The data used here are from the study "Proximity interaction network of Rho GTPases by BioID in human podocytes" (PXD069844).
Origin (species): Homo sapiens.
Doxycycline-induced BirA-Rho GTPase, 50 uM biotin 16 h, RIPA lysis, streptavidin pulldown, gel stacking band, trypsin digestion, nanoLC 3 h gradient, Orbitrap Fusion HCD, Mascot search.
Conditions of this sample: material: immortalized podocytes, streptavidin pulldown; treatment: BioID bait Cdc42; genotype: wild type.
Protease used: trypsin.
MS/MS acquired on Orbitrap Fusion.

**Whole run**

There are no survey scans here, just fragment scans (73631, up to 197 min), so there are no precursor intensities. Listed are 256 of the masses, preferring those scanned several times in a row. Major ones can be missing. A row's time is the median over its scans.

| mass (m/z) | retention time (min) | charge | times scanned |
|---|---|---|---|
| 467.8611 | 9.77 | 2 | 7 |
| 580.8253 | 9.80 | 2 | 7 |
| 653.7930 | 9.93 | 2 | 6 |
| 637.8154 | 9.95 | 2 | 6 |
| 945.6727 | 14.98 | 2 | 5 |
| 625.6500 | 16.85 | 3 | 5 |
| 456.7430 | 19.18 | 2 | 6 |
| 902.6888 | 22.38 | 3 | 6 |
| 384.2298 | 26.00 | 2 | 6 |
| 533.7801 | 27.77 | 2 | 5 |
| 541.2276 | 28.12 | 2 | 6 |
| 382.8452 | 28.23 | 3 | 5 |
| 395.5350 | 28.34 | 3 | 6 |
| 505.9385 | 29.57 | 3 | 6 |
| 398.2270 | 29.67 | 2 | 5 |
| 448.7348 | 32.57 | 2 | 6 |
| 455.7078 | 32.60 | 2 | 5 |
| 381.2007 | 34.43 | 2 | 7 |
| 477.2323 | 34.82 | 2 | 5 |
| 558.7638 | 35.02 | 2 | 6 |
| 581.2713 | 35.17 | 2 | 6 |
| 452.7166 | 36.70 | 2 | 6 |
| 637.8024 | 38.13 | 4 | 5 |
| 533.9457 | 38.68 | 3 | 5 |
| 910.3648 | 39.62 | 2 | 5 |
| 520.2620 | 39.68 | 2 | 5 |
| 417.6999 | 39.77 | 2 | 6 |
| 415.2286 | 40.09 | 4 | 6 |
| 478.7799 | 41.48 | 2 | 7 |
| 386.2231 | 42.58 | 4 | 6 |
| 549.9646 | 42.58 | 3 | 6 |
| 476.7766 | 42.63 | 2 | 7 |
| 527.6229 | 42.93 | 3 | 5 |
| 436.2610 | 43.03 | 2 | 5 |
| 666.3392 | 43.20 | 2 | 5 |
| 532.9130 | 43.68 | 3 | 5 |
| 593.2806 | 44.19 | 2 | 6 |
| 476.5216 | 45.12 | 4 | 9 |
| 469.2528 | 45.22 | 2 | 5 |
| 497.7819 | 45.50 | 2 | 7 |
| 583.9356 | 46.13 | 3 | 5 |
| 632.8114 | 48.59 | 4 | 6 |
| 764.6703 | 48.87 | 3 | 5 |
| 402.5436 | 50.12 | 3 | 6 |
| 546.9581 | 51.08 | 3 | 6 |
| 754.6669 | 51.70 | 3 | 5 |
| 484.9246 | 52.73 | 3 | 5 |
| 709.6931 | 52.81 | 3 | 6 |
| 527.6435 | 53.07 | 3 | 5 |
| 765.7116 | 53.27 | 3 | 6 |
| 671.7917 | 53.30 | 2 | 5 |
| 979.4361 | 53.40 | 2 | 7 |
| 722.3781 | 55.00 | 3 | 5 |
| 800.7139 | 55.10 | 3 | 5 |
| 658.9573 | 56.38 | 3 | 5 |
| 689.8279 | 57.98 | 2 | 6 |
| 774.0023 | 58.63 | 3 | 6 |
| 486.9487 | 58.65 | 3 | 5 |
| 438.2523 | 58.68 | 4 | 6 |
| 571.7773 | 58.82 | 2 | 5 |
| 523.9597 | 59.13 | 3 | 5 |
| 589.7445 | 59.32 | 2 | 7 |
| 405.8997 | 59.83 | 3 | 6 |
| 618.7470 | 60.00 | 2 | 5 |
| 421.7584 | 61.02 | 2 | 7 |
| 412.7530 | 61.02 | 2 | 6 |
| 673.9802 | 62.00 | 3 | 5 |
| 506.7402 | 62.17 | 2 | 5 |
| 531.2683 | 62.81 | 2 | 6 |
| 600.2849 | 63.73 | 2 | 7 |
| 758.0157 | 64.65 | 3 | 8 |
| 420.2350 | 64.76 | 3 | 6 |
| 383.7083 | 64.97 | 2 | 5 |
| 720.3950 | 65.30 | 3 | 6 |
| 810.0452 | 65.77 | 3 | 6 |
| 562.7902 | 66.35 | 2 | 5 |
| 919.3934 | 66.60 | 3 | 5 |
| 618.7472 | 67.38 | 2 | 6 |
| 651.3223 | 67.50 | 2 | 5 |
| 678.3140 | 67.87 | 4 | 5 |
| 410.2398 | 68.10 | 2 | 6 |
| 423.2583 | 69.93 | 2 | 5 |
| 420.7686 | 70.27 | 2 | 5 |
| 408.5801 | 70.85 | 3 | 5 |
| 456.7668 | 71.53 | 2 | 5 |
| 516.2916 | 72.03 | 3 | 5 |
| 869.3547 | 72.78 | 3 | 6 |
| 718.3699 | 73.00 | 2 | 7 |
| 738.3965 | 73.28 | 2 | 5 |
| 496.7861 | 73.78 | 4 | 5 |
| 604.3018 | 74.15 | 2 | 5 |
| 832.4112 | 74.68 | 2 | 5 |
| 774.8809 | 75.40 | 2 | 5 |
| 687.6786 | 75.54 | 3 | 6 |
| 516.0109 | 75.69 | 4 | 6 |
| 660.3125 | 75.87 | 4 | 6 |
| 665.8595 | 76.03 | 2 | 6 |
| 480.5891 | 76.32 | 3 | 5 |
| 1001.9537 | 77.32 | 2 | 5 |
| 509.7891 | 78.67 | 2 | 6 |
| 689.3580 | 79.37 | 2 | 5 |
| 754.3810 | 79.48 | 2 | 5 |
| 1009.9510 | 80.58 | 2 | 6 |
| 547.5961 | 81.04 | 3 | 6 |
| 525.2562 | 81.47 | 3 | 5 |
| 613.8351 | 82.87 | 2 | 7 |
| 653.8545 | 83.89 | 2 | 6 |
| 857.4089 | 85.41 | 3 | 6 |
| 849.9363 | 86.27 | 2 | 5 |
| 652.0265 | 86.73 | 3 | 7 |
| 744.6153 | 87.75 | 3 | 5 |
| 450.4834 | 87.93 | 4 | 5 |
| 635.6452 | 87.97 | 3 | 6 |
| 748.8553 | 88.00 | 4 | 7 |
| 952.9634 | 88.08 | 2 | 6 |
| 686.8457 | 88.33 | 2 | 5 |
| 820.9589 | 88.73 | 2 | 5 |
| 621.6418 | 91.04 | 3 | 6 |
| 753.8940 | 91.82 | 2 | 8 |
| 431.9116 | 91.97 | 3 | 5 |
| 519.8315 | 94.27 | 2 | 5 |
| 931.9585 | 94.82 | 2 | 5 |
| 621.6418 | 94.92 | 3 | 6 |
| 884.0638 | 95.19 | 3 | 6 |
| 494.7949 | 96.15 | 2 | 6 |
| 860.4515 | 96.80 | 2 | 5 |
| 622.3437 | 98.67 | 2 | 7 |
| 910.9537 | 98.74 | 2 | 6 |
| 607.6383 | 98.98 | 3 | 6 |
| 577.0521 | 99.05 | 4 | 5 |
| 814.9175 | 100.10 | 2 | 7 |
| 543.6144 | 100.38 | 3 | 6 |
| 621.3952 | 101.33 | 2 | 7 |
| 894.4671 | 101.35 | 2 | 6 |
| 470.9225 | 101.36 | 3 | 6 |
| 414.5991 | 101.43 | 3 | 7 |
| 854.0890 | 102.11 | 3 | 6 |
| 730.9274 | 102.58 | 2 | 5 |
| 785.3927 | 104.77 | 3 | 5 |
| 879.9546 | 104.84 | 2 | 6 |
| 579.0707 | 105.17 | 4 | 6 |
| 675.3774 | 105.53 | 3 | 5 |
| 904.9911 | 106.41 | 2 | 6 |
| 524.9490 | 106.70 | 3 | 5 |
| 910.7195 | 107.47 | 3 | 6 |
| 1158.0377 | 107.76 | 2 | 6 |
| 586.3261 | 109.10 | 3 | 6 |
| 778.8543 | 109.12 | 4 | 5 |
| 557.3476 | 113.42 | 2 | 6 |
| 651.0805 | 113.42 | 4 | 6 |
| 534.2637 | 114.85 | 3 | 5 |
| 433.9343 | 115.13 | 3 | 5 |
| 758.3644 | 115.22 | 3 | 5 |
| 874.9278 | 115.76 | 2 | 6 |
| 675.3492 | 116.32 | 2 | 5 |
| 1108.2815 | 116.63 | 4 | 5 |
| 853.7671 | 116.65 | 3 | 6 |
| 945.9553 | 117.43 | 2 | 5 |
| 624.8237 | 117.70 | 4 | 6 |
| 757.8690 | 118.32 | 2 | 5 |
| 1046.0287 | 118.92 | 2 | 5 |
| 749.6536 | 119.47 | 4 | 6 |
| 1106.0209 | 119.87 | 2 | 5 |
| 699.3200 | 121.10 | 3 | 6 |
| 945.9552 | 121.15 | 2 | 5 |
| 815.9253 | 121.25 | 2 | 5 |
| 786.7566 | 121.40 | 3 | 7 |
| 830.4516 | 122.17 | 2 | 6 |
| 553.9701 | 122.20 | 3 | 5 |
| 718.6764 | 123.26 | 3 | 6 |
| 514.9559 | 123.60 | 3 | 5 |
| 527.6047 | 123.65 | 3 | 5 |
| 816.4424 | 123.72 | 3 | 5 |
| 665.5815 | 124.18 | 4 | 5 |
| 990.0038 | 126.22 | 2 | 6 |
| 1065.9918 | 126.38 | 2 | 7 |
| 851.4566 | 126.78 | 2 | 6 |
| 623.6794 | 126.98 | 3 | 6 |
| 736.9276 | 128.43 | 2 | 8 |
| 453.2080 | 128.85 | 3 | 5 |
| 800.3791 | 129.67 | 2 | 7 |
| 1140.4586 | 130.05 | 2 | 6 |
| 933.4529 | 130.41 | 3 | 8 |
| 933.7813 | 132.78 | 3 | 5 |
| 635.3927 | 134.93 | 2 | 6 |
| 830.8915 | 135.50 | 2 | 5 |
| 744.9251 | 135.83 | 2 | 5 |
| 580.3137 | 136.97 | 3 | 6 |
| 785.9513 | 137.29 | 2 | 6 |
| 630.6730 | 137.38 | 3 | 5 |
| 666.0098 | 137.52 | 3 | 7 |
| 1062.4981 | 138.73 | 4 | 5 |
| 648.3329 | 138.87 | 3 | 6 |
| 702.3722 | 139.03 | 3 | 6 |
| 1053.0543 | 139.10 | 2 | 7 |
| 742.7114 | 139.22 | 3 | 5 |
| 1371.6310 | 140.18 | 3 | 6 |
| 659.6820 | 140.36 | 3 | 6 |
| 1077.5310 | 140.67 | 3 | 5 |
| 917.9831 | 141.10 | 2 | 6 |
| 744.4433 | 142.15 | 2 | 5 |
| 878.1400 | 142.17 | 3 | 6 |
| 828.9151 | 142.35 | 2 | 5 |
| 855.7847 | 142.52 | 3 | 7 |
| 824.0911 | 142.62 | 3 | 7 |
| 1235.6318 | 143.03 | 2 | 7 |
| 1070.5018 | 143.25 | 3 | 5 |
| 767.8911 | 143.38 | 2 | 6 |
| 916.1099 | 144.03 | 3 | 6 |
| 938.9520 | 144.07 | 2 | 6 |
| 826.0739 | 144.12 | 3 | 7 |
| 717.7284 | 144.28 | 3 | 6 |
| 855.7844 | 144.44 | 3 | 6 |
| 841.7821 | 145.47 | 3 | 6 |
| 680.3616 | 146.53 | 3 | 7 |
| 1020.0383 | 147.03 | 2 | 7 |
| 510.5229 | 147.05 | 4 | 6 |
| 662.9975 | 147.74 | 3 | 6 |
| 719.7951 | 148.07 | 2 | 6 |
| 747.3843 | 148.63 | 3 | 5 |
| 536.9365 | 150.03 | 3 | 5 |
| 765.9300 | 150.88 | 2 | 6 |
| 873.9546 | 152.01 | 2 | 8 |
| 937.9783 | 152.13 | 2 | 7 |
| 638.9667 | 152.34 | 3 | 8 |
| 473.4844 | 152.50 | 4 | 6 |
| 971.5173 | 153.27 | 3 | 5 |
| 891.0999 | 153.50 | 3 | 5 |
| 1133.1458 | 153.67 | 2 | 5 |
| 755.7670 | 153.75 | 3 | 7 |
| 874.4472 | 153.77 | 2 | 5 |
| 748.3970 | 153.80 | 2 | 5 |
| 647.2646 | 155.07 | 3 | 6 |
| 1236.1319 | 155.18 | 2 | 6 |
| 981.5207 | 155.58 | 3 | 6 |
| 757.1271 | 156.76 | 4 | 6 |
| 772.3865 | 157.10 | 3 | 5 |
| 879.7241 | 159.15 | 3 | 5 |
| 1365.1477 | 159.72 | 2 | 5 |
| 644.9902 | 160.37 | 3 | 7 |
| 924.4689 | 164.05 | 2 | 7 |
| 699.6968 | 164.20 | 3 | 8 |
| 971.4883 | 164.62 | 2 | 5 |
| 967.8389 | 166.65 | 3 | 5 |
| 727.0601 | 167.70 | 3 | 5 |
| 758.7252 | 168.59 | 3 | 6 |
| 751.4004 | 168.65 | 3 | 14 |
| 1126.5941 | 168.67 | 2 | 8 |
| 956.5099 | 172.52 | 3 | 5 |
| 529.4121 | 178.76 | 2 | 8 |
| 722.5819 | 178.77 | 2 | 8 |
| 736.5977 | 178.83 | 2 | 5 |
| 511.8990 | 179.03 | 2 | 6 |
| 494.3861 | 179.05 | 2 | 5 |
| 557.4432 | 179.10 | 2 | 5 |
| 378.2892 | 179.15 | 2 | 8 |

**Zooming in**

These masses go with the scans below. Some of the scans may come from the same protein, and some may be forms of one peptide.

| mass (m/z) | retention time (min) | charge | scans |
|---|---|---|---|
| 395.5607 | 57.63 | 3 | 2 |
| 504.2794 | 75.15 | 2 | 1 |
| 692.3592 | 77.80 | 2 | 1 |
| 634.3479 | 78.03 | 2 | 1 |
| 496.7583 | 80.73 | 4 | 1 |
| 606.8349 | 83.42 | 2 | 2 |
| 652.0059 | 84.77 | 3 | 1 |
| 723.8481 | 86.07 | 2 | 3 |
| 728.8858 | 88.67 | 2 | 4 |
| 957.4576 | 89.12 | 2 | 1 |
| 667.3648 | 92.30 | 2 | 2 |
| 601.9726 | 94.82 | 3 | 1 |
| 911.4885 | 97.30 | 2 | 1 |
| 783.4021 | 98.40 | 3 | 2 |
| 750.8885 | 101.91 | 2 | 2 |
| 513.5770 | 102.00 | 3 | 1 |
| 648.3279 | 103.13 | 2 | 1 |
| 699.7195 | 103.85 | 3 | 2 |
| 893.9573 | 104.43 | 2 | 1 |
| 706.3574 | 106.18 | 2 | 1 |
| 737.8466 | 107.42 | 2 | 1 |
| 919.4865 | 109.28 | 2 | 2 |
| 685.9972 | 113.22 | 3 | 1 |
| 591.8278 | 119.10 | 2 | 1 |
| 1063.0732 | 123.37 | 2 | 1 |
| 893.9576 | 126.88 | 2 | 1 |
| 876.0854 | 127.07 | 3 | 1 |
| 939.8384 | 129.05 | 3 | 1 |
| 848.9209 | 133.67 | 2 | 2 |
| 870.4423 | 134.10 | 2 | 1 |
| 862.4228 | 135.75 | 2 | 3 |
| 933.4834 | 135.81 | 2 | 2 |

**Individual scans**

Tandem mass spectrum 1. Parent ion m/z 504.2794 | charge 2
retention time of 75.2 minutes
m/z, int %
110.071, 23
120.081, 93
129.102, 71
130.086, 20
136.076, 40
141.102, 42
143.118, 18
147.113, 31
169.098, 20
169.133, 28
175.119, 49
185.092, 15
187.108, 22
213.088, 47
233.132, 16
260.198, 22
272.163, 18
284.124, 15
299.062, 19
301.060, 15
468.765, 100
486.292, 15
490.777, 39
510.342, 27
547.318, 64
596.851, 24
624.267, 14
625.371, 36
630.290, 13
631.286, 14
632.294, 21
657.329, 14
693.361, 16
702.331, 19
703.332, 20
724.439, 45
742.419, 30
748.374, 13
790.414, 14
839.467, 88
Ranking:
1. APDVDLHLK	very high
From: Neuroblast differentiation-associated protein AHNAK (AHNAK, Q09666)
Explained peaks:
110.071	imm H
129.102	y1-18
130.086	y1-17
141.102	a2
147.113	y1
169.098	b2
260.198	y2
284.124	b3
468.765	y8(2+)
510.342	y4
625.371	y5
724.439	y6
748.374	b7
839.467	y7

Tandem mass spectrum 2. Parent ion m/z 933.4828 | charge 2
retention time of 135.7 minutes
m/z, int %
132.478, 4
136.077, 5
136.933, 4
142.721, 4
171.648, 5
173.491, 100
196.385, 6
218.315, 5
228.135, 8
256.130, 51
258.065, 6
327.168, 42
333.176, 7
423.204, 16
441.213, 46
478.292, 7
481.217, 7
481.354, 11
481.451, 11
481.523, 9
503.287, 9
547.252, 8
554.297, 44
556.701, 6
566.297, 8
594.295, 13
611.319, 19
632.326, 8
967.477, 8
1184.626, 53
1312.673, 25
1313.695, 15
Ranking:
1. [+27.9949]-VQANLGAPDINIEGLDAK	high
From: Neuroblast differentiation-associated protein AHNAK (AHNAK, Q09666)
Explained peaks:
228.135	a2
256.130	b2
327.168	b3
333.176	y3
423.204	b4-18
441.213	b4
503.287	y5
554.297	b5
594.295	b6-17
611.319	b6
632.326	y6
1184.626	y11
1312.673	y13

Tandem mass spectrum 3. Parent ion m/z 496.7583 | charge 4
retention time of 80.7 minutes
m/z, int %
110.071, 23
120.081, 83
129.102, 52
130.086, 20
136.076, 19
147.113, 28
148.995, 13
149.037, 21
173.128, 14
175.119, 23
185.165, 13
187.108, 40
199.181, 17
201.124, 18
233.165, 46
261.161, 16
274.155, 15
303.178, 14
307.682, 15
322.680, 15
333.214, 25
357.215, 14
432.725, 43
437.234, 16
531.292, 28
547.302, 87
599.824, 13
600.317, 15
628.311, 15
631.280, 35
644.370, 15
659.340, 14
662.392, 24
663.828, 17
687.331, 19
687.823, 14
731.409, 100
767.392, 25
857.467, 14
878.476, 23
Ranking:
1. GGLK[+58.0055]GSEVGFHGAAPDISVK	very low
From: Neuroblast differentiation-associated protein AHNAK (AHNAK, Q09666), if the peptide is right
Explained peaks:
110.071	imm H
120.081	imm F
129.102	y1-18
130.086	y1-17
147.113	y1
333.214	y3
357.215	internal GLK[+58.0055]
599.824	y12(2+)
628.311	b13(2+)
659.340	a7
663.828	b14(2+)
687.331	b7
857.467	y9

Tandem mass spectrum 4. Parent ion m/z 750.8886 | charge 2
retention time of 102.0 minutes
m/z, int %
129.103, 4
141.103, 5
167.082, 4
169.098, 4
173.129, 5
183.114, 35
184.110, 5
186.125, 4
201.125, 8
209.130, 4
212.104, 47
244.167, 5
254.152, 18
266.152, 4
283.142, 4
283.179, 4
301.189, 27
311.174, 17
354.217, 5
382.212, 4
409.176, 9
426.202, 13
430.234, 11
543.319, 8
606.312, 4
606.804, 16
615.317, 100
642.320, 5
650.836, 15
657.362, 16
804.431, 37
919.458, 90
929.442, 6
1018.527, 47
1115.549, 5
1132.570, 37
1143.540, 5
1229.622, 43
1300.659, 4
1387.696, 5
Ranking:
1. ISAPNVDFNLEGPK	very high
From: Neuroblast differentiation-associated protein AHNAK (AHNAK, Q09666)
Explained peaks:
129.103	y1-18
141.103	internal AP-28
169.098	internal AP
173.129	a2
183.114	b2-18
184.110	internal PN-28
201.125	b2
212.104	internal PN
244.167	y2
254.152	b3-18
283.142	internal APN
283.179	y3-18
301.189	y3
311.174	internal PNV
382.212	internal APNV
426.202	internal PNVD
430.234	y4
543.319	y5
606.312	y11-18(2+)
606.804	y11-17(2+)
615.317	y11(2+)
642.320	y12-17(2+)
650.836	y12(2+)
657.362	y6
804.431	y7
919.458	y8
1018.527	y9
1115.549	y10-17
1132.570	y10
1229.622	y11
1300.659	y12
1387.696	y13

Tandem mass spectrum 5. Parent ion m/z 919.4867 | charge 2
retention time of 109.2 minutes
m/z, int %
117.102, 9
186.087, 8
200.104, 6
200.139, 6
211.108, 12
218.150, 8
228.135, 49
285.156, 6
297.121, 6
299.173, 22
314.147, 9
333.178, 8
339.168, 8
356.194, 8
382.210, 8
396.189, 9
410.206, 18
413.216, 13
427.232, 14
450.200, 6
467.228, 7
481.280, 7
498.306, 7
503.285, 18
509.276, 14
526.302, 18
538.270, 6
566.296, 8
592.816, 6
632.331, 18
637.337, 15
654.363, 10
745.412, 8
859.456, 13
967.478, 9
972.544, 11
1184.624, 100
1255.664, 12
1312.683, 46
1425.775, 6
Compared with scan 2, the neutral mass is about 27.99 Da lighter. The peaks in common include that scan's y3, y5, y6, y11 and y13. Shifted by that mass: scan 2's b2 to 228.135, b3 to 299.173, b4 to 413.216, b5 to 526.302.
Ranking:
1. VQANLGAPDINIEGLDAK	very high
From: Neuroblast differentiation-associated protein AHNAK (AHNAK, Q09666)
Explained peaks:
186.087	internal AN
200.104	internal QA
200.139	a2
211.108	b2-17
218.150	y2
228.135	b2
285.156	internal NLG
299.173	b3
314.147	internal QAN
333.178	y3
356.194	internal ANLG
396.189	b4-17
413.216	b4
427.232	internal QANL
498.306	a5
503.285	y5
509.276	b5-17
526.302	b5
566.296	b6-17
592.816	y11(2+)
632.331	y6
637.337	b7-17
654.363	b7
745.412	y7
859.456	y8
972.544	y9
1184.624	y11
1255.664	y12
1312.683	y13
1425.775	y14

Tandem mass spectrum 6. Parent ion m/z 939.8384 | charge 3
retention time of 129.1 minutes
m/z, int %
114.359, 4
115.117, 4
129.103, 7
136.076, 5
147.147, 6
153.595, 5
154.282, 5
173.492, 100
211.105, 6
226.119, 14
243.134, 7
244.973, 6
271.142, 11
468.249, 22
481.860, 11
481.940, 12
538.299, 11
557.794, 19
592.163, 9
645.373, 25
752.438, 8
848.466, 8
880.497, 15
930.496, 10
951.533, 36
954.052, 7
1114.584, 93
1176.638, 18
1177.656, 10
Ranking:
1. [+27.9949]-GGKPGLTIQAPQLEVSVPSANIEGLEGK	very low
From: Neuroblast differentiation-associated protein AHNAK (AHNAK, Q09666), if the peptide is right
Explained peaks:
129.103	y1-18
136.076	b3(2+)
226.119	internal PQ
243.134	internal LE
271.142	b3
468.249	internal PQLE
538.299	b6
557.794	y11(2+)
645.373	b13(2+)
752.438	b8
880.497	b9
930.496	y9
951.533	b10
1114.584	y11
1176.638	b12

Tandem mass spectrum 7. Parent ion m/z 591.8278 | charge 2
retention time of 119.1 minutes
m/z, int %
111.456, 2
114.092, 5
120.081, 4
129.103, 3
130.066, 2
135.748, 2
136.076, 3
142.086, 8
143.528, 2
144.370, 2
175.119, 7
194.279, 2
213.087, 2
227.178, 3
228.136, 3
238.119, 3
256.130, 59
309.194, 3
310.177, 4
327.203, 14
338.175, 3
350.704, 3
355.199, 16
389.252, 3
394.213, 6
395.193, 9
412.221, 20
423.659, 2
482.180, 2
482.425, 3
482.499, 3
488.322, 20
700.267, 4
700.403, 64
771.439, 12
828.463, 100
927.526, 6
Ranking:
1. [+27.9949]-LNVGAPDVTLR	high
From: Neuroblast differentiation-associated protein AHNAK (AHNAK, Q09666)
Explained peaks:
114.092	a1
142.086	b1
175.119	y1
213.087	internal PD
228.136	a2
238.119	b2-18
256.130	b2
327.203	a3
338.175	b3-17
350.704	y6(2+)
355.199	b3
389.252	y3
394.213	b4-18
395.193	b4-17
412.221	b4
488.322	y4
700.403	y6
771.439	y7
828.463	y8
927.526	y9

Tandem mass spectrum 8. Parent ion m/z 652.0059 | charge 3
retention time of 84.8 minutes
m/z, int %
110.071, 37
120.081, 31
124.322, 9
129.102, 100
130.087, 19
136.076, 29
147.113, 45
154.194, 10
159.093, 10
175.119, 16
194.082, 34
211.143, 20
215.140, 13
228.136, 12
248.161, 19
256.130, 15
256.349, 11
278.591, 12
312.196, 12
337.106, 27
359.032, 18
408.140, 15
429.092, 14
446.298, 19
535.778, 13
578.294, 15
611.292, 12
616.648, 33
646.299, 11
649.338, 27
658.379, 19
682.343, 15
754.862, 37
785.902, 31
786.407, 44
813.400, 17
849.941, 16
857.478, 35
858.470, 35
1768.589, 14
Ranking:
1. [+27.9949]-GGLKGSEVGFHGAAPDISVK	very low
From: Neuroblast differentiation-associated protein AHNAK (AHNAK, Q09666), if the peptide is right
Explained peaks:
110.071	imm H
120.081	imm F
129.102	y1-18
130.087	y1-17
147.113	y1
215.140	y4-17(2+)
228.136	a3
256.130	b3
446.298	y4
649.338	y13(2+)
658.379	y6
754.862	b16(2+)
785.902	y16(2+)
786.407	y16(2+) M+1
813.400	b9
849.941	y17(2+)
857.478	y9

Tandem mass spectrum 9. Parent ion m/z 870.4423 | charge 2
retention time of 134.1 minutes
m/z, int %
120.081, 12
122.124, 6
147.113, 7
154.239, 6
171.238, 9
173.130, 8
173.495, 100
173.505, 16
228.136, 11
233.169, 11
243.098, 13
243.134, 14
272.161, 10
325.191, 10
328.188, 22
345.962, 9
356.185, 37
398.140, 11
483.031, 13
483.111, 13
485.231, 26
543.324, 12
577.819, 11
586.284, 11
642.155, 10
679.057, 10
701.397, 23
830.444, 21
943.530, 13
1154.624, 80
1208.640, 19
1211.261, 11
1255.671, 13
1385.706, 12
Ranking:
1. [+27.9949]-VDIETPNLEGTLTGPR	high
From: Neuroblast differentiation-associated protein AHNAK (AHNAK, Q09666)
Explained peaks:
228.136	internal NL
243.098	b2
243.134	internal IE
272.161	internal GTL
325.191	internal PNL
328.188	a3
356.185	b3
485.231	b4
543.324	y5
577.819	y11(2+)
586.284	b5
701.397	y7
830.444	y8
943.530	y9
1154.624	y11
1255.671	y12

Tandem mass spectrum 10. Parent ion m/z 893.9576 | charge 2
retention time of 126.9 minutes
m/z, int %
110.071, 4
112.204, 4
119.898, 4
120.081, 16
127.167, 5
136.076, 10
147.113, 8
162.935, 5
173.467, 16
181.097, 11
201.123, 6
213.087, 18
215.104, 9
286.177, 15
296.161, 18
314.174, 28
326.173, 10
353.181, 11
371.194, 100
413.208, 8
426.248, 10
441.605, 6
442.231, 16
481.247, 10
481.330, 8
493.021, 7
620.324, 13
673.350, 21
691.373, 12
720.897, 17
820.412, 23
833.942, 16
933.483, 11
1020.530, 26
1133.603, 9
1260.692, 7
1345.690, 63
Ranking:
1. [+27.9949]-VSVGAPDLSLEASEGSIK	moderate
2. VS[+27.9949]VGAPDLSLEASEGSIK	very low
From: Neuroblast differentiation-associated protein AHNAK (AHNAK, Q09666)
Explained peaks (top candidate):
147.113	y1
201.123	internal LS
213.087	internal PD
215.104	b2
286.177	a3
296.161	b3-18
314.174	b3
326.173	internal PDL
353.181	b4-18
371.194	b4
413.208	internal PDLS
442.231	b5
620.324	y6
673.350	y13(2+)
691.373	y7
820.412	y8
933.483	y9
1020.530	y10
1133.603	y11
1345.690	y13

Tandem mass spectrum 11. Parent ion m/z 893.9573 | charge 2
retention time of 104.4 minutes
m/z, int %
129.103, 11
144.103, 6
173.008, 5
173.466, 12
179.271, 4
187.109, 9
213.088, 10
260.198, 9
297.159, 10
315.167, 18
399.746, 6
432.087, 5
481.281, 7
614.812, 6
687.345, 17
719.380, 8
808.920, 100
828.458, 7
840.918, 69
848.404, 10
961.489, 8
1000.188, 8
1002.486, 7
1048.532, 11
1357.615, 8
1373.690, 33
Ranking:
1. VSVGAPDLSLEAS[+27.9949]EGSIK	very low
2. VSVGAPDLSLEASEGS[+27.9949]IK	very low
From: Neuroblast differentiation-associated protein AHNAK (AHNAK, Q09666), if the peptide is right
Explained peaks (top candidate):
129.103	y1-18
187.109	b2
260.198	y2
315.167	internal SVGA
687.345	y13(2+)
848.404	y8
961.489	y9
1048.532	y10
1373.690	y13

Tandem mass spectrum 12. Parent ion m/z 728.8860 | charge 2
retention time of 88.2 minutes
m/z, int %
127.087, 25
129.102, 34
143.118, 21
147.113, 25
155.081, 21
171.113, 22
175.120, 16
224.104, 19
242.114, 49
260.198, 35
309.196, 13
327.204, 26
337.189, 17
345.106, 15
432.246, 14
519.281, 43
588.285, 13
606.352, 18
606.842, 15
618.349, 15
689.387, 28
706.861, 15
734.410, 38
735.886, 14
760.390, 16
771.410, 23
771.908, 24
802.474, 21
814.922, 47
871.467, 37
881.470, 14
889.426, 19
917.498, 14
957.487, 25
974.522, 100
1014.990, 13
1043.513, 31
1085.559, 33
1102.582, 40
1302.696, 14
Ranking:
1. GPSLQGDLAVSGDIK	very high
From: Neuroblast differentiation-associated protein AHNAK (AHNAK, Q09666)
Explained peaks:
127.087	a2
129.102	y1-18
143.118	internal AV-28
147.113	y1
155.081	b2
171.113	internal AV
224.104	b3-18
242.114	b3
260.198	y2
337.189	b4-18
432.246	y4
519.281	y5
618.349	y6
689.387	y7
802.474	y8
917.498	y9
957.487	y10-17
974.522	y10
1085.559	y11-17
1102.582	y11
1302.696	y13

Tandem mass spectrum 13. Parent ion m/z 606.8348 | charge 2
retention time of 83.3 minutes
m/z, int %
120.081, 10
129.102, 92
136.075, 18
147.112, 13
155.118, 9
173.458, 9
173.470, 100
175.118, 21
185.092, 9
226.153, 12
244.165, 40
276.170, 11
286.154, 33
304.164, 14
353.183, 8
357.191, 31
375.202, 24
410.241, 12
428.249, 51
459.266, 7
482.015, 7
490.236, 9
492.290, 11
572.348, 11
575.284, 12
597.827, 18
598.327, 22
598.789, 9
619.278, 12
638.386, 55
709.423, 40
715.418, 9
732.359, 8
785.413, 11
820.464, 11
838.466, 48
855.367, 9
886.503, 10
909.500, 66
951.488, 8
Ranking:
1. [+27.9949]-FKAEAPLPSPK	high
From: Neuroblast differentiation-associated protein AHNAK (AHNAK, Q09666)
Explained peaks:
120.081	imm F
129.102	y1-18
147.112	y1
185.092	internal PS
226.153	y2-18
244.165	y2
276.170	a2
286.154	b2-18
304.164	b2
357.191	b3-18
375.202	b3
410.241	y4-18
428.249	y4
575.284	b5
597.827	precursor-18(2+)
598.327	precursor-17(2+)
638.386	y6
709.423	y7
785.413	b7
820.464	y8-18
838.466	y8
909.500	y9
951.488	b9-18

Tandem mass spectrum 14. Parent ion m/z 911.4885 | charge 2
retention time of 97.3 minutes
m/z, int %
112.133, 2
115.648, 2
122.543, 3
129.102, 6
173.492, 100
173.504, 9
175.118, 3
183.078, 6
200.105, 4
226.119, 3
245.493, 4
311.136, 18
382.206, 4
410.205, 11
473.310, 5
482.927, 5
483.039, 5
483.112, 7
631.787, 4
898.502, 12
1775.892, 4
Ranking:
1. [+27.9949]-GPQVSGELKGPGVDVNLK	very low
From: Neuroblast differentiation-associated protein AHNAK (AHNAK, Q09666), if the peptide is right
Explained peaks:
129.102	y1-18
183.078	b2
311.136	b3
410.205	b4
473.310	y4
898.502	y9

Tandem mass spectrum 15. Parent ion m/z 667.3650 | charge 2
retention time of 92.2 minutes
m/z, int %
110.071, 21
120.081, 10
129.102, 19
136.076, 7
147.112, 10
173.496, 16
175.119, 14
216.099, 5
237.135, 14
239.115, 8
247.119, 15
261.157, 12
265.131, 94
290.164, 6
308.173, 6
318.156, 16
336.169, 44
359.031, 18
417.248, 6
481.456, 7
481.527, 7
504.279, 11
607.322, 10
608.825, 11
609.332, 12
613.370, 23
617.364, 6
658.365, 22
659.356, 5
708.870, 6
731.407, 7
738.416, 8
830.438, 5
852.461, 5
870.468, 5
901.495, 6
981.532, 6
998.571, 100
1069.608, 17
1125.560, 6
Ranking:
1. [+27.9949]-VHAPGLNLSGVGGK	moderate
From: Neuroblast differentiation-associated protein AHNAK (AHNAK, Q09666), if the peptide is right
Explained peaks:
110.071	imm H
129.102	y1-18
147.112	y1
237.135	a2
247.119	b2-18
261.157	y3
265.131	b2
308.173	a3
318.156	b3-18
336.169	b3
417.248	y5
504.279	y6
617.364	y7
658.365	precursor-18(2+)
731.407	y8
981.532	y11-17
998.571	y11
1069.608	y12

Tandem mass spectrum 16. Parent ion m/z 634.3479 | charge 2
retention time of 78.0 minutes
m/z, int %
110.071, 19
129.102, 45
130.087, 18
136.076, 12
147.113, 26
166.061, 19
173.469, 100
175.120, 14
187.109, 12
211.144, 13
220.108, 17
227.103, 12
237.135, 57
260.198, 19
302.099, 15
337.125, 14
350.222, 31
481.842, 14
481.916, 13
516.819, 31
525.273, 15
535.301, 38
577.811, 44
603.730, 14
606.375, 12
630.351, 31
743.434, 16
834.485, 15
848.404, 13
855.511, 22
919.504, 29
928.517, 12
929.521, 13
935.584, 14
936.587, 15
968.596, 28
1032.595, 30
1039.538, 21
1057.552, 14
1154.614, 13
Ranking:
1. LPT[+27.9949]GQISGPEIK	high
From: Neuroblast differentiation-associated protein AHNAK (AHNAK, Q09666)
Explained peaks:
129.102	y1-18
130.087	y1-17
147.113	y1
211.144	b2
260.198	y2
525.273	b5
577.811	y11(2+)
630.351	y6
743.434	y7
928.517	y9
929.521	y9 M+1
1039.538	y10-18
1057.552	y10
1154.614	y11

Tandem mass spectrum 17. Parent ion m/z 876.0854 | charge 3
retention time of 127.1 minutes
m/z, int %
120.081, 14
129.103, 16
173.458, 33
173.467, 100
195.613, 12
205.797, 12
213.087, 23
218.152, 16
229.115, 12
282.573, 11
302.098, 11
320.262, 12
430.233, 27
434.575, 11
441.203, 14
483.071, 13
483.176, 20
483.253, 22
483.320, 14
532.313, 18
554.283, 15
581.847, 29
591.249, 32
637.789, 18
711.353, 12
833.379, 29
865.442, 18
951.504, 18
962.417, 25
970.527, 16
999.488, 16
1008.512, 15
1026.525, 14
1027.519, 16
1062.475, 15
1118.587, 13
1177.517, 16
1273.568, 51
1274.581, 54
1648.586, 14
Ranking:
1. LEGDLTGPSVGVEVPDVELEC[+58.0055]PDAK	high
From: Neuroblast differentiation-associated protein AHNAK (AHNAK, Q09666)
Explained peaks:
129.103	y1-18
218.152	y2
430.233	y4
441.203	internal EVPD
554.283	internal PDVEL
591.249	y5
833.379	y7
962.417	y8
999.488	y19(2+)
1008.512	b11-18
1026.525	b11
1273.568	y11
1274.581	y11 M+1

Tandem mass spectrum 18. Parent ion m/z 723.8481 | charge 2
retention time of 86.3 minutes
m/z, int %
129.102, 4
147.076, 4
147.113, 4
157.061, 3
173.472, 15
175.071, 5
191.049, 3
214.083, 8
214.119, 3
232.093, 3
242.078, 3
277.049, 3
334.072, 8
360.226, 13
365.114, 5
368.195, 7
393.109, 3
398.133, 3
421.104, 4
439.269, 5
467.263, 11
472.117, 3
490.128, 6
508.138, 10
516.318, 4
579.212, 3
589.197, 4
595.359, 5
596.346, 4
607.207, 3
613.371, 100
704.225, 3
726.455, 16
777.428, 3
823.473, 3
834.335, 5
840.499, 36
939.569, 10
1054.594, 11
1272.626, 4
Ranking:
1. SSGC[+58.0055]DVNLPGVNVK	very high
From: Neuroblast differentiation-associated protein AHNAK (AHNAK, Q09666)
Explained peaks:
129.102	y1-18
147.076	a2
147.113	y1
157.061	b2-18
175.071	b2
214.083	b3-18
214.119	internal VN
232.093	b3
277.049	internal C[+58.0055]D
334.072	internal GC[+58.0055]D
360.226	y3
365.114	a4
368.195	internal PGVN
393.109	b4
421.104	internal SGC[+58.0055]D
467.263	internal PGVNV
490.128	b5-18
508.138	b5
516.318	y5
579.212	a6
589.197	b6-18
596.346	y6-17
607.207	b6
613.371	y6
704.225	b7-17
726.455	y7
823.473	y8-17
834.335	b8
840.499	y8
939.569	y9
1054.594	y10
1272.626	y12

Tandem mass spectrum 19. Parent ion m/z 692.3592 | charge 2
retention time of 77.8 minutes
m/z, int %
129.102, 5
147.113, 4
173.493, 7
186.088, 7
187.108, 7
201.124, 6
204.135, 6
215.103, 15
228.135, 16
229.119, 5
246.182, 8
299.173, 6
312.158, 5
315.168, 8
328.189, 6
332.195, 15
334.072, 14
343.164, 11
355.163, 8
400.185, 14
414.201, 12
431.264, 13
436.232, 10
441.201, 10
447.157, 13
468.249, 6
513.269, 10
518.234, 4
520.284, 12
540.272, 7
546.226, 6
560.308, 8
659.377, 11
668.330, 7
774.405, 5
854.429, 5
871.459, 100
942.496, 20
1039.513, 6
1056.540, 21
Ranking:
1. VDINAPDVEVQGK	very high
From: Neuroblast differentiation-associated protein AHNAK (AHNAK, Q09666)
Explained peaks:
129.102	y1-18
147.113	y1
186.088	internal NA
187.108	a2
201.124	internal DI-28
204.135	y2
215.103	b2
228.135	internal IN
229.119	internal DI
299.173	internal INA
312.158	internal PDV
315.168	y3-17
328.189	b3
332.195	y3
343.164	internal DIN
414.201	internal DINA
431.264	y4
436.232	y8(2+)
441.201	internal PDVE
513.269	b5
540.272	internal PDVEV
560.308	y5
659.377	y6
668.330	internal PDVEVQ
774.405	y7
854.429	y8-17
871.459	y8
942.496	y9
1039.513	y10-17
1056.540	y10

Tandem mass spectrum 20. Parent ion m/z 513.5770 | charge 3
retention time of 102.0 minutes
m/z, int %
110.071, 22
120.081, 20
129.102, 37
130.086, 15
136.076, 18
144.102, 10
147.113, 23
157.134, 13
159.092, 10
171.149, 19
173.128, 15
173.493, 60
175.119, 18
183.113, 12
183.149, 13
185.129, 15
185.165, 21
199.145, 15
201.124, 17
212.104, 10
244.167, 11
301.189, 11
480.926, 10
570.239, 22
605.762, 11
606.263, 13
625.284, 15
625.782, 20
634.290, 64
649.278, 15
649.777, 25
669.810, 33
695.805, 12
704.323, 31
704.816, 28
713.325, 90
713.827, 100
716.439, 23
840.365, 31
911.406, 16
Ranking:
1. ISAPNVDFNLEGPK and a calcium ion in place of two protons (+37.947 Da), position not fixed by the fragments	low
From: Neuroblast differentiation-associated protein AHNAK (AHNAK, Q09666), if the peptide is right
Explained peaks:
120.081	imm F
129.102	y1-18
130.086	y1-17
147.113	y1
173.128	a2
183.113	b2-18
201.124	b2
212.104	internal PN
244.167	y2
301.189	y3
625.284	y11-18(2+)
625.782	y11-17(2+)
634.290	y11(2+)
669.810	y12(2+)
704.323	y13-18(2+)
704.816	y13-17(2+)
713.325	y13(2+)
713.827	y13(2+) M+1

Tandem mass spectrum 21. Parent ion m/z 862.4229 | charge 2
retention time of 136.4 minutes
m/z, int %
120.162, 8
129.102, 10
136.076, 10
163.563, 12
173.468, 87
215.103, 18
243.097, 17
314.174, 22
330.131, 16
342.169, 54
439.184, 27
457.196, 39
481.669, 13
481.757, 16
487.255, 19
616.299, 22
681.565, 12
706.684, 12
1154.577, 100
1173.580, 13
Ranking:
1. [+27.9949]-VDVDIPDVNIEGPDAK	low
From: Neuroblast differentiation-associated protein AHNAK (AHNAK, Q09666), if the peptide is right
Explained peaks:
129.102	y1-18
215.103	a2
243.097	b2
314.174	a3
330.131	internal DVD
342.169	b3
439.184	b4-18
457.196	b4
487.255	y5
616.299	y6
1154.577	y11

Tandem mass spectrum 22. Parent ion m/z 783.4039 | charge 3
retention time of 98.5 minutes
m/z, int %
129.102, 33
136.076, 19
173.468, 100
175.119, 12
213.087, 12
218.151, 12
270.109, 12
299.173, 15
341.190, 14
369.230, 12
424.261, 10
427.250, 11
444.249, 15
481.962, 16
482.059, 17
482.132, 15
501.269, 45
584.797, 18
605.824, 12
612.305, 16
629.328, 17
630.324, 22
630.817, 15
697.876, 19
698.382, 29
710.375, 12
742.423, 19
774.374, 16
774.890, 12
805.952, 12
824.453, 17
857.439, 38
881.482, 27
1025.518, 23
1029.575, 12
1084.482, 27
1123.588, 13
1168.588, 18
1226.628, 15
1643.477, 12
Ranking:
1. [+27.9949]-IKGDVPSVGLEGPDVDLQGPEAK	moderate
2. IKGDVPS[+27.9949]VGLEGPDVDLQGPEAK	very low
From: Neuroblast differentiation-associated protein AHNAK (AHNAK, Q09666)
Explained peaks (top candidate):
129.102	y1-18
218.151	y2
270.109	internal GPD
299.173	internal LQG
444.249	y4
501.269	y5
584.797	y11(2+)
612.305	y6-17
629.328	y6
742.423	y7
824.453	b8
857.439	y8
881.482	b9
1123.588	b11
1168.588	y11

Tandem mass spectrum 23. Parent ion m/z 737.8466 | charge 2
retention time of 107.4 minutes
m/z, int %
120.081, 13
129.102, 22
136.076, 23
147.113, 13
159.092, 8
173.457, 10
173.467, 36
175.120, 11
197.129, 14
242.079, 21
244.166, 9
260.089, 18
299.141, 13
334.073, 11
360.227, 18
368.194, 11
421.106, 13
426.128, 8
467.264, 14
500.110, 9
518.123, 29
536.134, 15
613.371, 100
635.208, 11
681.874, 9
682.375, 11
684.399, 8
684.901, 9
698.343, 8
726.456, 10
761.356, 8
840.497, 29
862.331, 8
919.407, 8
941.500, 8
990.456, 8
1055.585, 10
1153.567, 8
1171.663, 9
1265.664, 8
Compared with scan 18, the neutral mass is about 28.00 Da heavier. Shared peaks include scan 18's y1, y3, y6, y7 and y8. Moved by the same mass: scan 18's b3 to 260.089, b4 to 421.106, b5 to 536.134, b6 to 635.208, b8 to 862.331.
Ranking:
1. [+27.9949]-SSGC[+58.0055]DVNLPGVNVK	high
From: Neuroblast differentiation-associated protein AHNAK (AHNAK, Q09666)
Explained peaks:
129.102	y1-18
147.113	y1
242.079	b3-18
260.089	b3
334.073	internal GC[+58.0055]D
360.227	y3
368.194	internal PGVN
421.106	b4
467.264	internal PGVNV
518.123	b5-18
536.134	b5
613.371	y6
635.208	b6
726.456	y7
840.497	y8
862.331	b8

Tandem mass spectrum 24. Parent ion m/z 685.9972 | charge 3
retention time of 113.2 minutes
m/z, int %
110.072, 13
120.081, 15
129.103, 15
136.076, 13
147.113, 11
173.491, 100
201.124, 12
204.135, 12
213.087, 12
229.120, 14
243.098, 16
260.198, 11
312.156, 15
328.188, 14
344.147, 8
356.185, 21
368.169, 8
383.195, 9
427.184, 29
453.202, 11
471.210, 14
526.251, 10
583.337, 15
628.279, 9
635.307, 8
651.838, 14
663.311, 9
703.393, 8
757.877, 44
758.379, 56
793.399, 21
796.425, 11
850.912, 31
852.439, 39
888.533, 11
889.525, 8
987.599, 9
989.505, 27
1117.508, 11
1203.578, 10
Ranking:
1. [+27.9949]-VDIDAPDVDVHGPDWHLK	high
From: Neuroblast differentiation-associated protein AHNAK (AHNAK, Q09666)
Explained peaks:
110.072	imm H
129.103	y1-18
147.113	y1
201.124	internal DI-28
213.087	internal PD
229.120	internal DI
243.098	b2
260.198	y2
312.156	internal PDV
328.188	a3
344.147	internal DID
356.185	b3
383.195	internal APDV
427.184	internal PDVD
453.202	b4-18
471.210	b4
526.251	internal PDVDV
583.337	y4
651.838	y11(2+)
663.311	internal PDVDVH
757.877	y13(2+)
758.379	y13(2+) M+1
793.399	y14(2+)
850.912	y15(2+)
852.439	y7
989.505	y8

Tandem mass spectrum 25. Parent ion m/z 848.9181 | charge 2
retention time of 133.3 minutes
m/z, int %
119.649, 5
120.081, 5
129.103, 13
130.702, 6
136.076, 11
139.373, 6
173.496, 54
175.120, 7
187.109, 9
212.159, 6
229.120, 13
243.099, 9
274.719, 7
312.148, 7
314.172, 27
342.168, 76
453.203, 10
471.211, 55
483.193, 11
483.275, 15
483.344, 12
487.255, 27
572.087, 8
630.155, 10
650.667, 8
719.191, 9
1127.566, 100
Ranking:
1. [+27.9949]-VDVEVPDVSLEGPEGK	low
From: Neuroblast differentiation-associated protein AHNAK (AHNAK, Q09666), if the peptide is right
Explained peaks:
129.103	y1-18
187.109	y2-17
229.120	internal VE
243.099	b2
314.172	a3
342.168	b3
453.203	b4-18
471.211	b4
487.255	y5
1127.566	y11

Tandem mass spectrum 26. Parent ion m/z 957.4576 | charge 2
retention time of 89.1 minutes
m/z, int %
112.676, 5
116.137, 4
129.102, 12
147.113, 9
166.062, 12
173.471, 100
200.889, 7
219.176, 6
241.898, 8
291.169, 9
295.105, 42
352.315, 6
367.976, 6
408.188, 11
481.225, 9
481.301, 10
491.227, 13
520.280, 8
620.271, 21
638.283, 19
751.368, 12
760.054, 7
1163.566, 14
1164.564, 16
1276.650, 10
Ranking:
1. [+27.9949]-HELTEISNVDVETQSGK	high
From: Neuroblast differentiation-associated protein AHNAK (AHNAK, Q09666)
Explained peaks:
129.102	y1-18
147.113	y1
166.062	b1
291.169	y3
295.105	b2
408.188	b3
491.227	b4-18
520.280	y5
620.271	b5-18
638.283	b5
751.368	b6
1163.566	y11
1164.564	y11 M+1
1276.650	y12

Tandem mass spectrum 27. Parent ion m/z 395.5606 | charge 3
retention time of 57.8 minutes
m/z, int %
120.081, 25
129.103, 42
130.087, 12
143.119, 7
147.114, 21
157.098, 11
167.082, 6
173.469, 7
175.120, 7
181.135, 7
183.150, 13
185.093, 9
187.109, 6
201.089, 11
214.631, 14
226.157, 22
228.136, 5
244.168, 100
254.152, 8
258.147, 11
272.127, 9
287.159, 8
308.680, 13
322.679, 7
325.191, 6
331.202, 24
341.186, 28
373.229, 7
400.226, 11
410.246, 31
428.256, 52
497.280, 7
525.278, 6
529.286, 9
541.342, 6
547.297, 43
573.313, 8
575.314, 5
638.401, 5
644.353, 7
Relative to scan 13, this peptide measures about 28.00 Da lighter. Shared peaks include that scan's y1, y2, y4 and y6. Shifted by that mass: that scan's b5 to 547.297.
Ranking:
1. FKAEAPLPSPK	very high
From: Neuroblast differentiation-associated protein AHNAK (AHNAK, Q09666)
Explained peaks:
120.081	imm F
129.103	y1-18
130.087	y1-17
147.114	y1
157.098	y3-18(2+)
167.082	internal PS-18
185.093	internal PS
201.089	internal AE
214.631	y4(2+)
226.157	y2-18
244.168	y2
272.127	internal AEA
322.679	b6(2+)
331.202	y3
400.226	internal KAEA
410.246	y4-18
428.256	y4
529.286	b5-18
541.342	y5
547.297	b5
638.401	y6
644.353	b6

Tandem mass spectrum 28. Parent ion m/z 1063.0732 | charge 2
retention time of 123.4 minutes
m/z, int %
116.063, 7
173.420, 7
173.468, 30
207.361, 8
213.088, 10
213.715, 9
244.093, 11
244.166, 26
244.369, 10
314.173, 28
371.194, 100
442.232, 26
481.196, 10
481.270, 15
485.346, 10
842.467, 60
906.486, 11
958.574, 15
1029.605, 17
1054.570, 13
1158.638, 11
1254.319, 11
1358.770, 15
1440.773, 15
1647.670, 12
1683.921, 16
Ranking:
1. [+27.9949]-VSVGAPDLSLEASEGSIKLPK	low
From: Neuroblast differentiation-associated protein AHNAK (AHNAK, Q09666), if the peptide is right
Explained peaks:
213.088	internal PD
244.166	y2
314.173	b3
371.194	b4
442.232	b5
485.346	y4
842.467	y16(2+)
906.486	y18(2+)
958.574	y9
1029.605	y10
1054.570	precursor-17(2+)
1158.638	y11
1358.770	y13
1683.921	y16

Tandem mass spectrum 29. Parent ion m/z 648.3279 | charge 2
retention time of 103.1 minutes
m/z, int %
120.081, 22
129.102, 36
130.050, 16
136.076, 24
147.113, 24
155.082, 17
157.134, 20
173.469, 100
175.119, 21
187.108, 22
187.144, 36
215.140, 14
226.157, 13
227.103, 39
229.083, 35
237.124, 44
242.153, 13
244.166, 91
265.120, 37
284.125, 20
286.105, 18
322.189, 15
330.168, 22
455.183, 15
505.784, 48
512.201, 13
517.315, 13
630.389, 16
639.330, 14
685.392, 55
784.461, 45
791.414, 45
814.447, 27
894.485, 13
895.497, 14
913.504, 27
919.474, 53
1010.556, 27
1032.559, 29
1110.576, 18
Ranking:
1. [+27.9949]-AEGPEVDVNLPK	high
From: Neuroblast differentiation-associated protein AHNAK (AHNAK, Q09666)
Explained peaks:
129.102	y1-18
147.113	y1
226.157	y2-18
229.083	b2
244.166	y2
284.125	internal EGP
286.105	b3
505.784	y9(2+)
512.201	b5
639.330	precursor-18(2+)
685.392	y6
784.461	y7
895.497	y8-18
913.504	y8
1010.556	y9

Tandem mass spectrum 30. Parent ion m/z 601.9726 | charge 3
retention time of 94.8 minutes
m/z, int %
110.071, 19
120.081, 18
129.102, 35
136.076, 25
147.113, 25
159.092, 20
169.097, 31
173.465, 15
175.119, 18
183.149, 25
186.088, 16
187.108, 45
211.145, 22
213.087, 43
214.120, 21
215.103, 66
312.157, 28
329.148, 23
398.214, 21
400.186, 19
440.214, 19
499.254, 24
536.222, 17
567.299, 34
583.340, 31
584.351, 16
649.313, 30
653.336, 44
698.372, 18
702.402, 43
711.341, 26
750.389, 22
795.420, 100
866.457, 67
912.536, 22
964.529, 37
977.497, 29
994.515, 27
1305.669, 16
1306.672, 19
Ranking:
1. VDVNAPDVQAPDWHLK	very high
From: Neuroblast differentiation-associated protein AHNAK (AHNAK, Q09666)
Explained peaks:
110.071	imm H
129.102	y1-18
147.113	y1
159.092	imm W
169.097	internal AP
186.088	internal NA
187.108	a2
213.087	internal PD
214.120	internal VN
215.103	b2
312.157	internal PDV
329.148	internal DVN
398.214	y6(2+)
400.186	internal DVNA
440.214	internal PDVQ
499.254	b5
583.340	y4
649.313	internal PDWHL
653.336	y11(2+)
698.372	y5
711.341	b7
795.420	y6
866.457	y7
977.497	y8-17
994.515	y8
1305.669	y11
1306.672	y11 M+1

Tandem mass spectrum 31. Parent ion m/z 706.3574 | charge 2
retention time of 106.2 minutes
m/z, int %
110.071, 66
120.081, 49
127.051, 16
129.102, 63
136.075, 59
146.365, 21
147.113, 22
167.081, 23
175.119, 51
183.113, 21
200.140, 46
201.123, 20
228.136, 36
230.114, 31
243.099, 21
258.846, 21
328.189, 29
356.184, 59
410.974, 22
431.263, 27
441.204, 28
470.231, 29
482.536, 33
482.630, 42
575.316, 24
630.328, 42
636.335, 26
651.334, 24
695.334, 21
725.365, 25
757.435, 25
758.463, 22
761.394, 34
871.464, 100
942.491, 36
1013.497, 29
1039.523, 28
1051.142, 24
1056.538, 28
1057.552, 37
Compared with scan 19, the neutral mass is about 28.00 Da heavier. Recurring here: that scan's y1, y4, y8, y9 and y10. Shifted by that mass: that scan's b2 to 243.099, b3 to 356.184.
Ranking:
1. [+27.9949]-VDINAPDVEVQGK	high
From: Neuroblast differentiation-associated protein AHNAK (AHNAK, Q09666)
Explained peaks:
129.102	y1-18
147.113	y1
243.099	b2
328.189	a3
356.184	b3
431.263	y4
441.204	internal PDVE
470.231	b4
871.464	y8
942.491	y9
1039.523	y10-17
1056.538	y10

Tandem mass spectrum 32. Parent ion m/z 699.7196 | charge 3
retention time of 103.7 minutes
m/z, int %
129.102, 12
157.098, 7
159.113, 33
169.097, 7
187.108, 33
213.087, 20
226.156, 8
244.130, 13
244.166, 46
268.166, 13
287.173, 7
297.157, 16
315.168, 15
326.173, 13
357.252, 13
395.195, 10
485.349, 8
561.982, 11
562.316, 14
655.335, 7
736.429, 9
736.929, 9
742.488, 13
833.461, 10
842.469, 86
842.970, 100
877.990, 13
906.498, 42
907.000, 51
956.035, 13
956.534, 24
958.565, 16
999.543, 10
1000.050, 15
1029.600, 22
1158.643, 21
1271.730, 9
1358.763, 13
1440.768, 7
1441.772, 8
Ranking:
1. VSVGAPDLSLEASEGSIKLPK	very high
From: Neuroblast differentiation-associated protein AHNAK (AHNAK, Q09666)
Explained peaks:
129.102	y1-18
157.098	internal VG
159.113	a2
169.097	b2-18
187.108	b2
213.087	internal PD
226.156	y2-18
244.130	internal SVG
244.166	y2
268.166	b3-18
315.168	internal SVGA
326.173	internal PDL
357.252	y3
485.349	y4
655.335	internal PDLSLE
736.429	y14(2+)
736.929	y14(2+) M+1
742.488	y7
833.461	y16-18(2+)
842.469	y16(2+)
842.970	y16(2+) M+1
877.990	y17(2+)
906.498	y18(2+)
907.000	y18(2+) M+1
956.035	y19(2+)
956.534	y19(2+) M+1
958.565	y9
999.543	y20(2+)
1000.050	y20(2+) M+1
1029.600	y10
1158.643	y11
1271.730	y12
1358.763	y13

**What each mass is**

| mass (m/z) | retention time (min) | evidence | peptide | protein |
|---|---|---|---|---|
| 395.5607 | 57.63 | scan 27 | FKAEAPLPSPK | AHNAK |
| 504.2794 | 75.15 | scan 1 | APDVDLHLK | AHNAK |
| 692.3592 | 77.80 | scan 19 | VDINAPDVEVQGK | AHNAK |
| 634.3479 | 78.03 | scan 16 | LPT[+27.9949]GQISGPEIK | AHNAK |
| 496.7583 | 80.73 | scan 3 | GGLK[+58.0055]GSEVGFHGAAPDISVK (only a guess) | AHNAK, if the peptide is right |
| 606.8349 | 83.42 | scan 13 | [+27.9949]-FKAEAPLPSPK | AHNAK |
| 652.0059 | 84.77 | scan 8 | [+27.9949]-GGLKGSEVGFHGAAPDISVK (only a guess) | AHNAK, if the peptide is right |
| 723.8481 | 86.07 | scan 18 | SSGC[+58.0055]DVNLPGVNVK | AHNAK |
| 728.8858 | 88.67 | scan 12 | GPSLQGDLAVSGDIK | AHNAK |
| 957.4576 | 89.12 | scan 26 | [+27.9949]-HELTEISNVDVETQSGK | AHNAK |
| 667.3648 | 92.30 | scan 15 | [+27.9949]-VHAPGLNLSGVGGK (uncertain) | AHNAK, if the peptide is right |
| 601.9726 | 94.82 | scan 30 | VDVNAPDVQAPDWHLK | AHNAK |
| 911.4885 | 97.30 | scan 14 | [+27.9949]-GPQVSGELKGPGVDVNLK (only a guess) | AHNAK, if the peptide is right |
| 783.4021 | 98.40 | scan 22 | [+27.9949]-IKGDVPSVGLEGPDVDLQGPEAK (site uncertain) | AHNAK |
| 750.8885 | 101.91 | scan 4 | ISAPNVDFNLEGPK | AHNAK |
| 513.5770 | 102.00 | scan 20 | ISAPNVDFNLEGPK with a calcium ion in place of two protons (+37.947 Da) (unlocalised) (only a guess) | AHNAK, if the peptide is right |
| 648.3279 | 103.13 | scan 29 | [+27.9949]-AEGPEVDVNLPK | AHNAK |
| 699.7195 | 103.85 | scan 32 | VSVGAPDLSLEASEGSIKLPK | AHNAK |
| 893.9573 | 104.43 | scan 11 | VSVGAPDLSLEAS[+27.9949]EGSIK (only a guess) | AHNAK, if the peptide is right |
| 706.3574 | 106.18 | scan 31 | [+27.9949]-VDINAPDVEVQGK | AHNAK |
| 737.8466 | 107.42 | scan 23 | [+27.9949]-SSGC[+58.0055]DVNLPGVNVK | AHNAK |
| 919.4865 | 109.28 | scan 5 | VQANLGAPDINIEGLDAK | AHNAK |
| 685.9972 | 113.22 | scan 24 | [+27.9949]-VDIDAPDVDVHGPDWHLK | AHNAK |
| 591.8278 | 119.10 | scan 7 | [+27.9949]-LNVGAPDVTLR | AHNAK |
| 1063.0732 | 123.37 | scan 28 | [+27.9949]-VSVGAPDLSLEASEGSIKLPK (only a guess) | AHNAK, if the peptide is right |
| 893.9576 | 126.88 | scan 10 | [+27.9949]-VSVGAPDLSLEASEGSIK (site uncertain) | AHNAK |
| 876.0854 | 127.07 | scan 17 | LEGDLTGPSVGVEVPDVELEC[+58.0055]PDAK | AHNAK |
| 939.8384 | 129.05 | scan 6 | [+27.9949]-GGKPGLTIQAPQLEVSVPSANIEGLEGK (only a guess) | AHNAK, if the peptide is right |
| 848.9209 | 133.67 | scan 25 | [+27.9949]-VDVEVPDVSLEGPEGK (only a guess) | AHNAK, if the peptide is right |
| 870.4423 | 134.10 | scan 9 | [+27.9949]-VDIETPNLEGTLTGPR | AHNAK |
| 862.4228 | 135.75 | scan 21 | [+27.9949]-VDVDIPDVNIEGPDAK (only a guess) | AHNAK, if the peptide is right |
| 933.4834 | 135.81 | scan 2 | [+27.9949]-VQANLGAPDINIEGLDAK | AHNAK |

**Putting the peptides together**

- Scans 1, 2, 4, 5, 7, 9, 10, 12, 13, 16, 17, 18, 19, 22, 23, 24, 26, 27, 29, 30, 31 and 32: 18 peptides of Neuroblast differentiation-associated protein AHNAK (AHNAK, Q09666). These scans cover residues 187-203, 541-556, 731-748, 764-775, 1880-1904, 2494-2509, 3385-3397, 4918-4926, 5102-5112, 5164-5181, 5208-5230, 5356-5381, 5385-5405, 5447-5460 and 5499-5524 of its 5890 residues. Scans 3, 6, 8, 11, 14, 15, 20, 21, 25 and 28 may belong here too.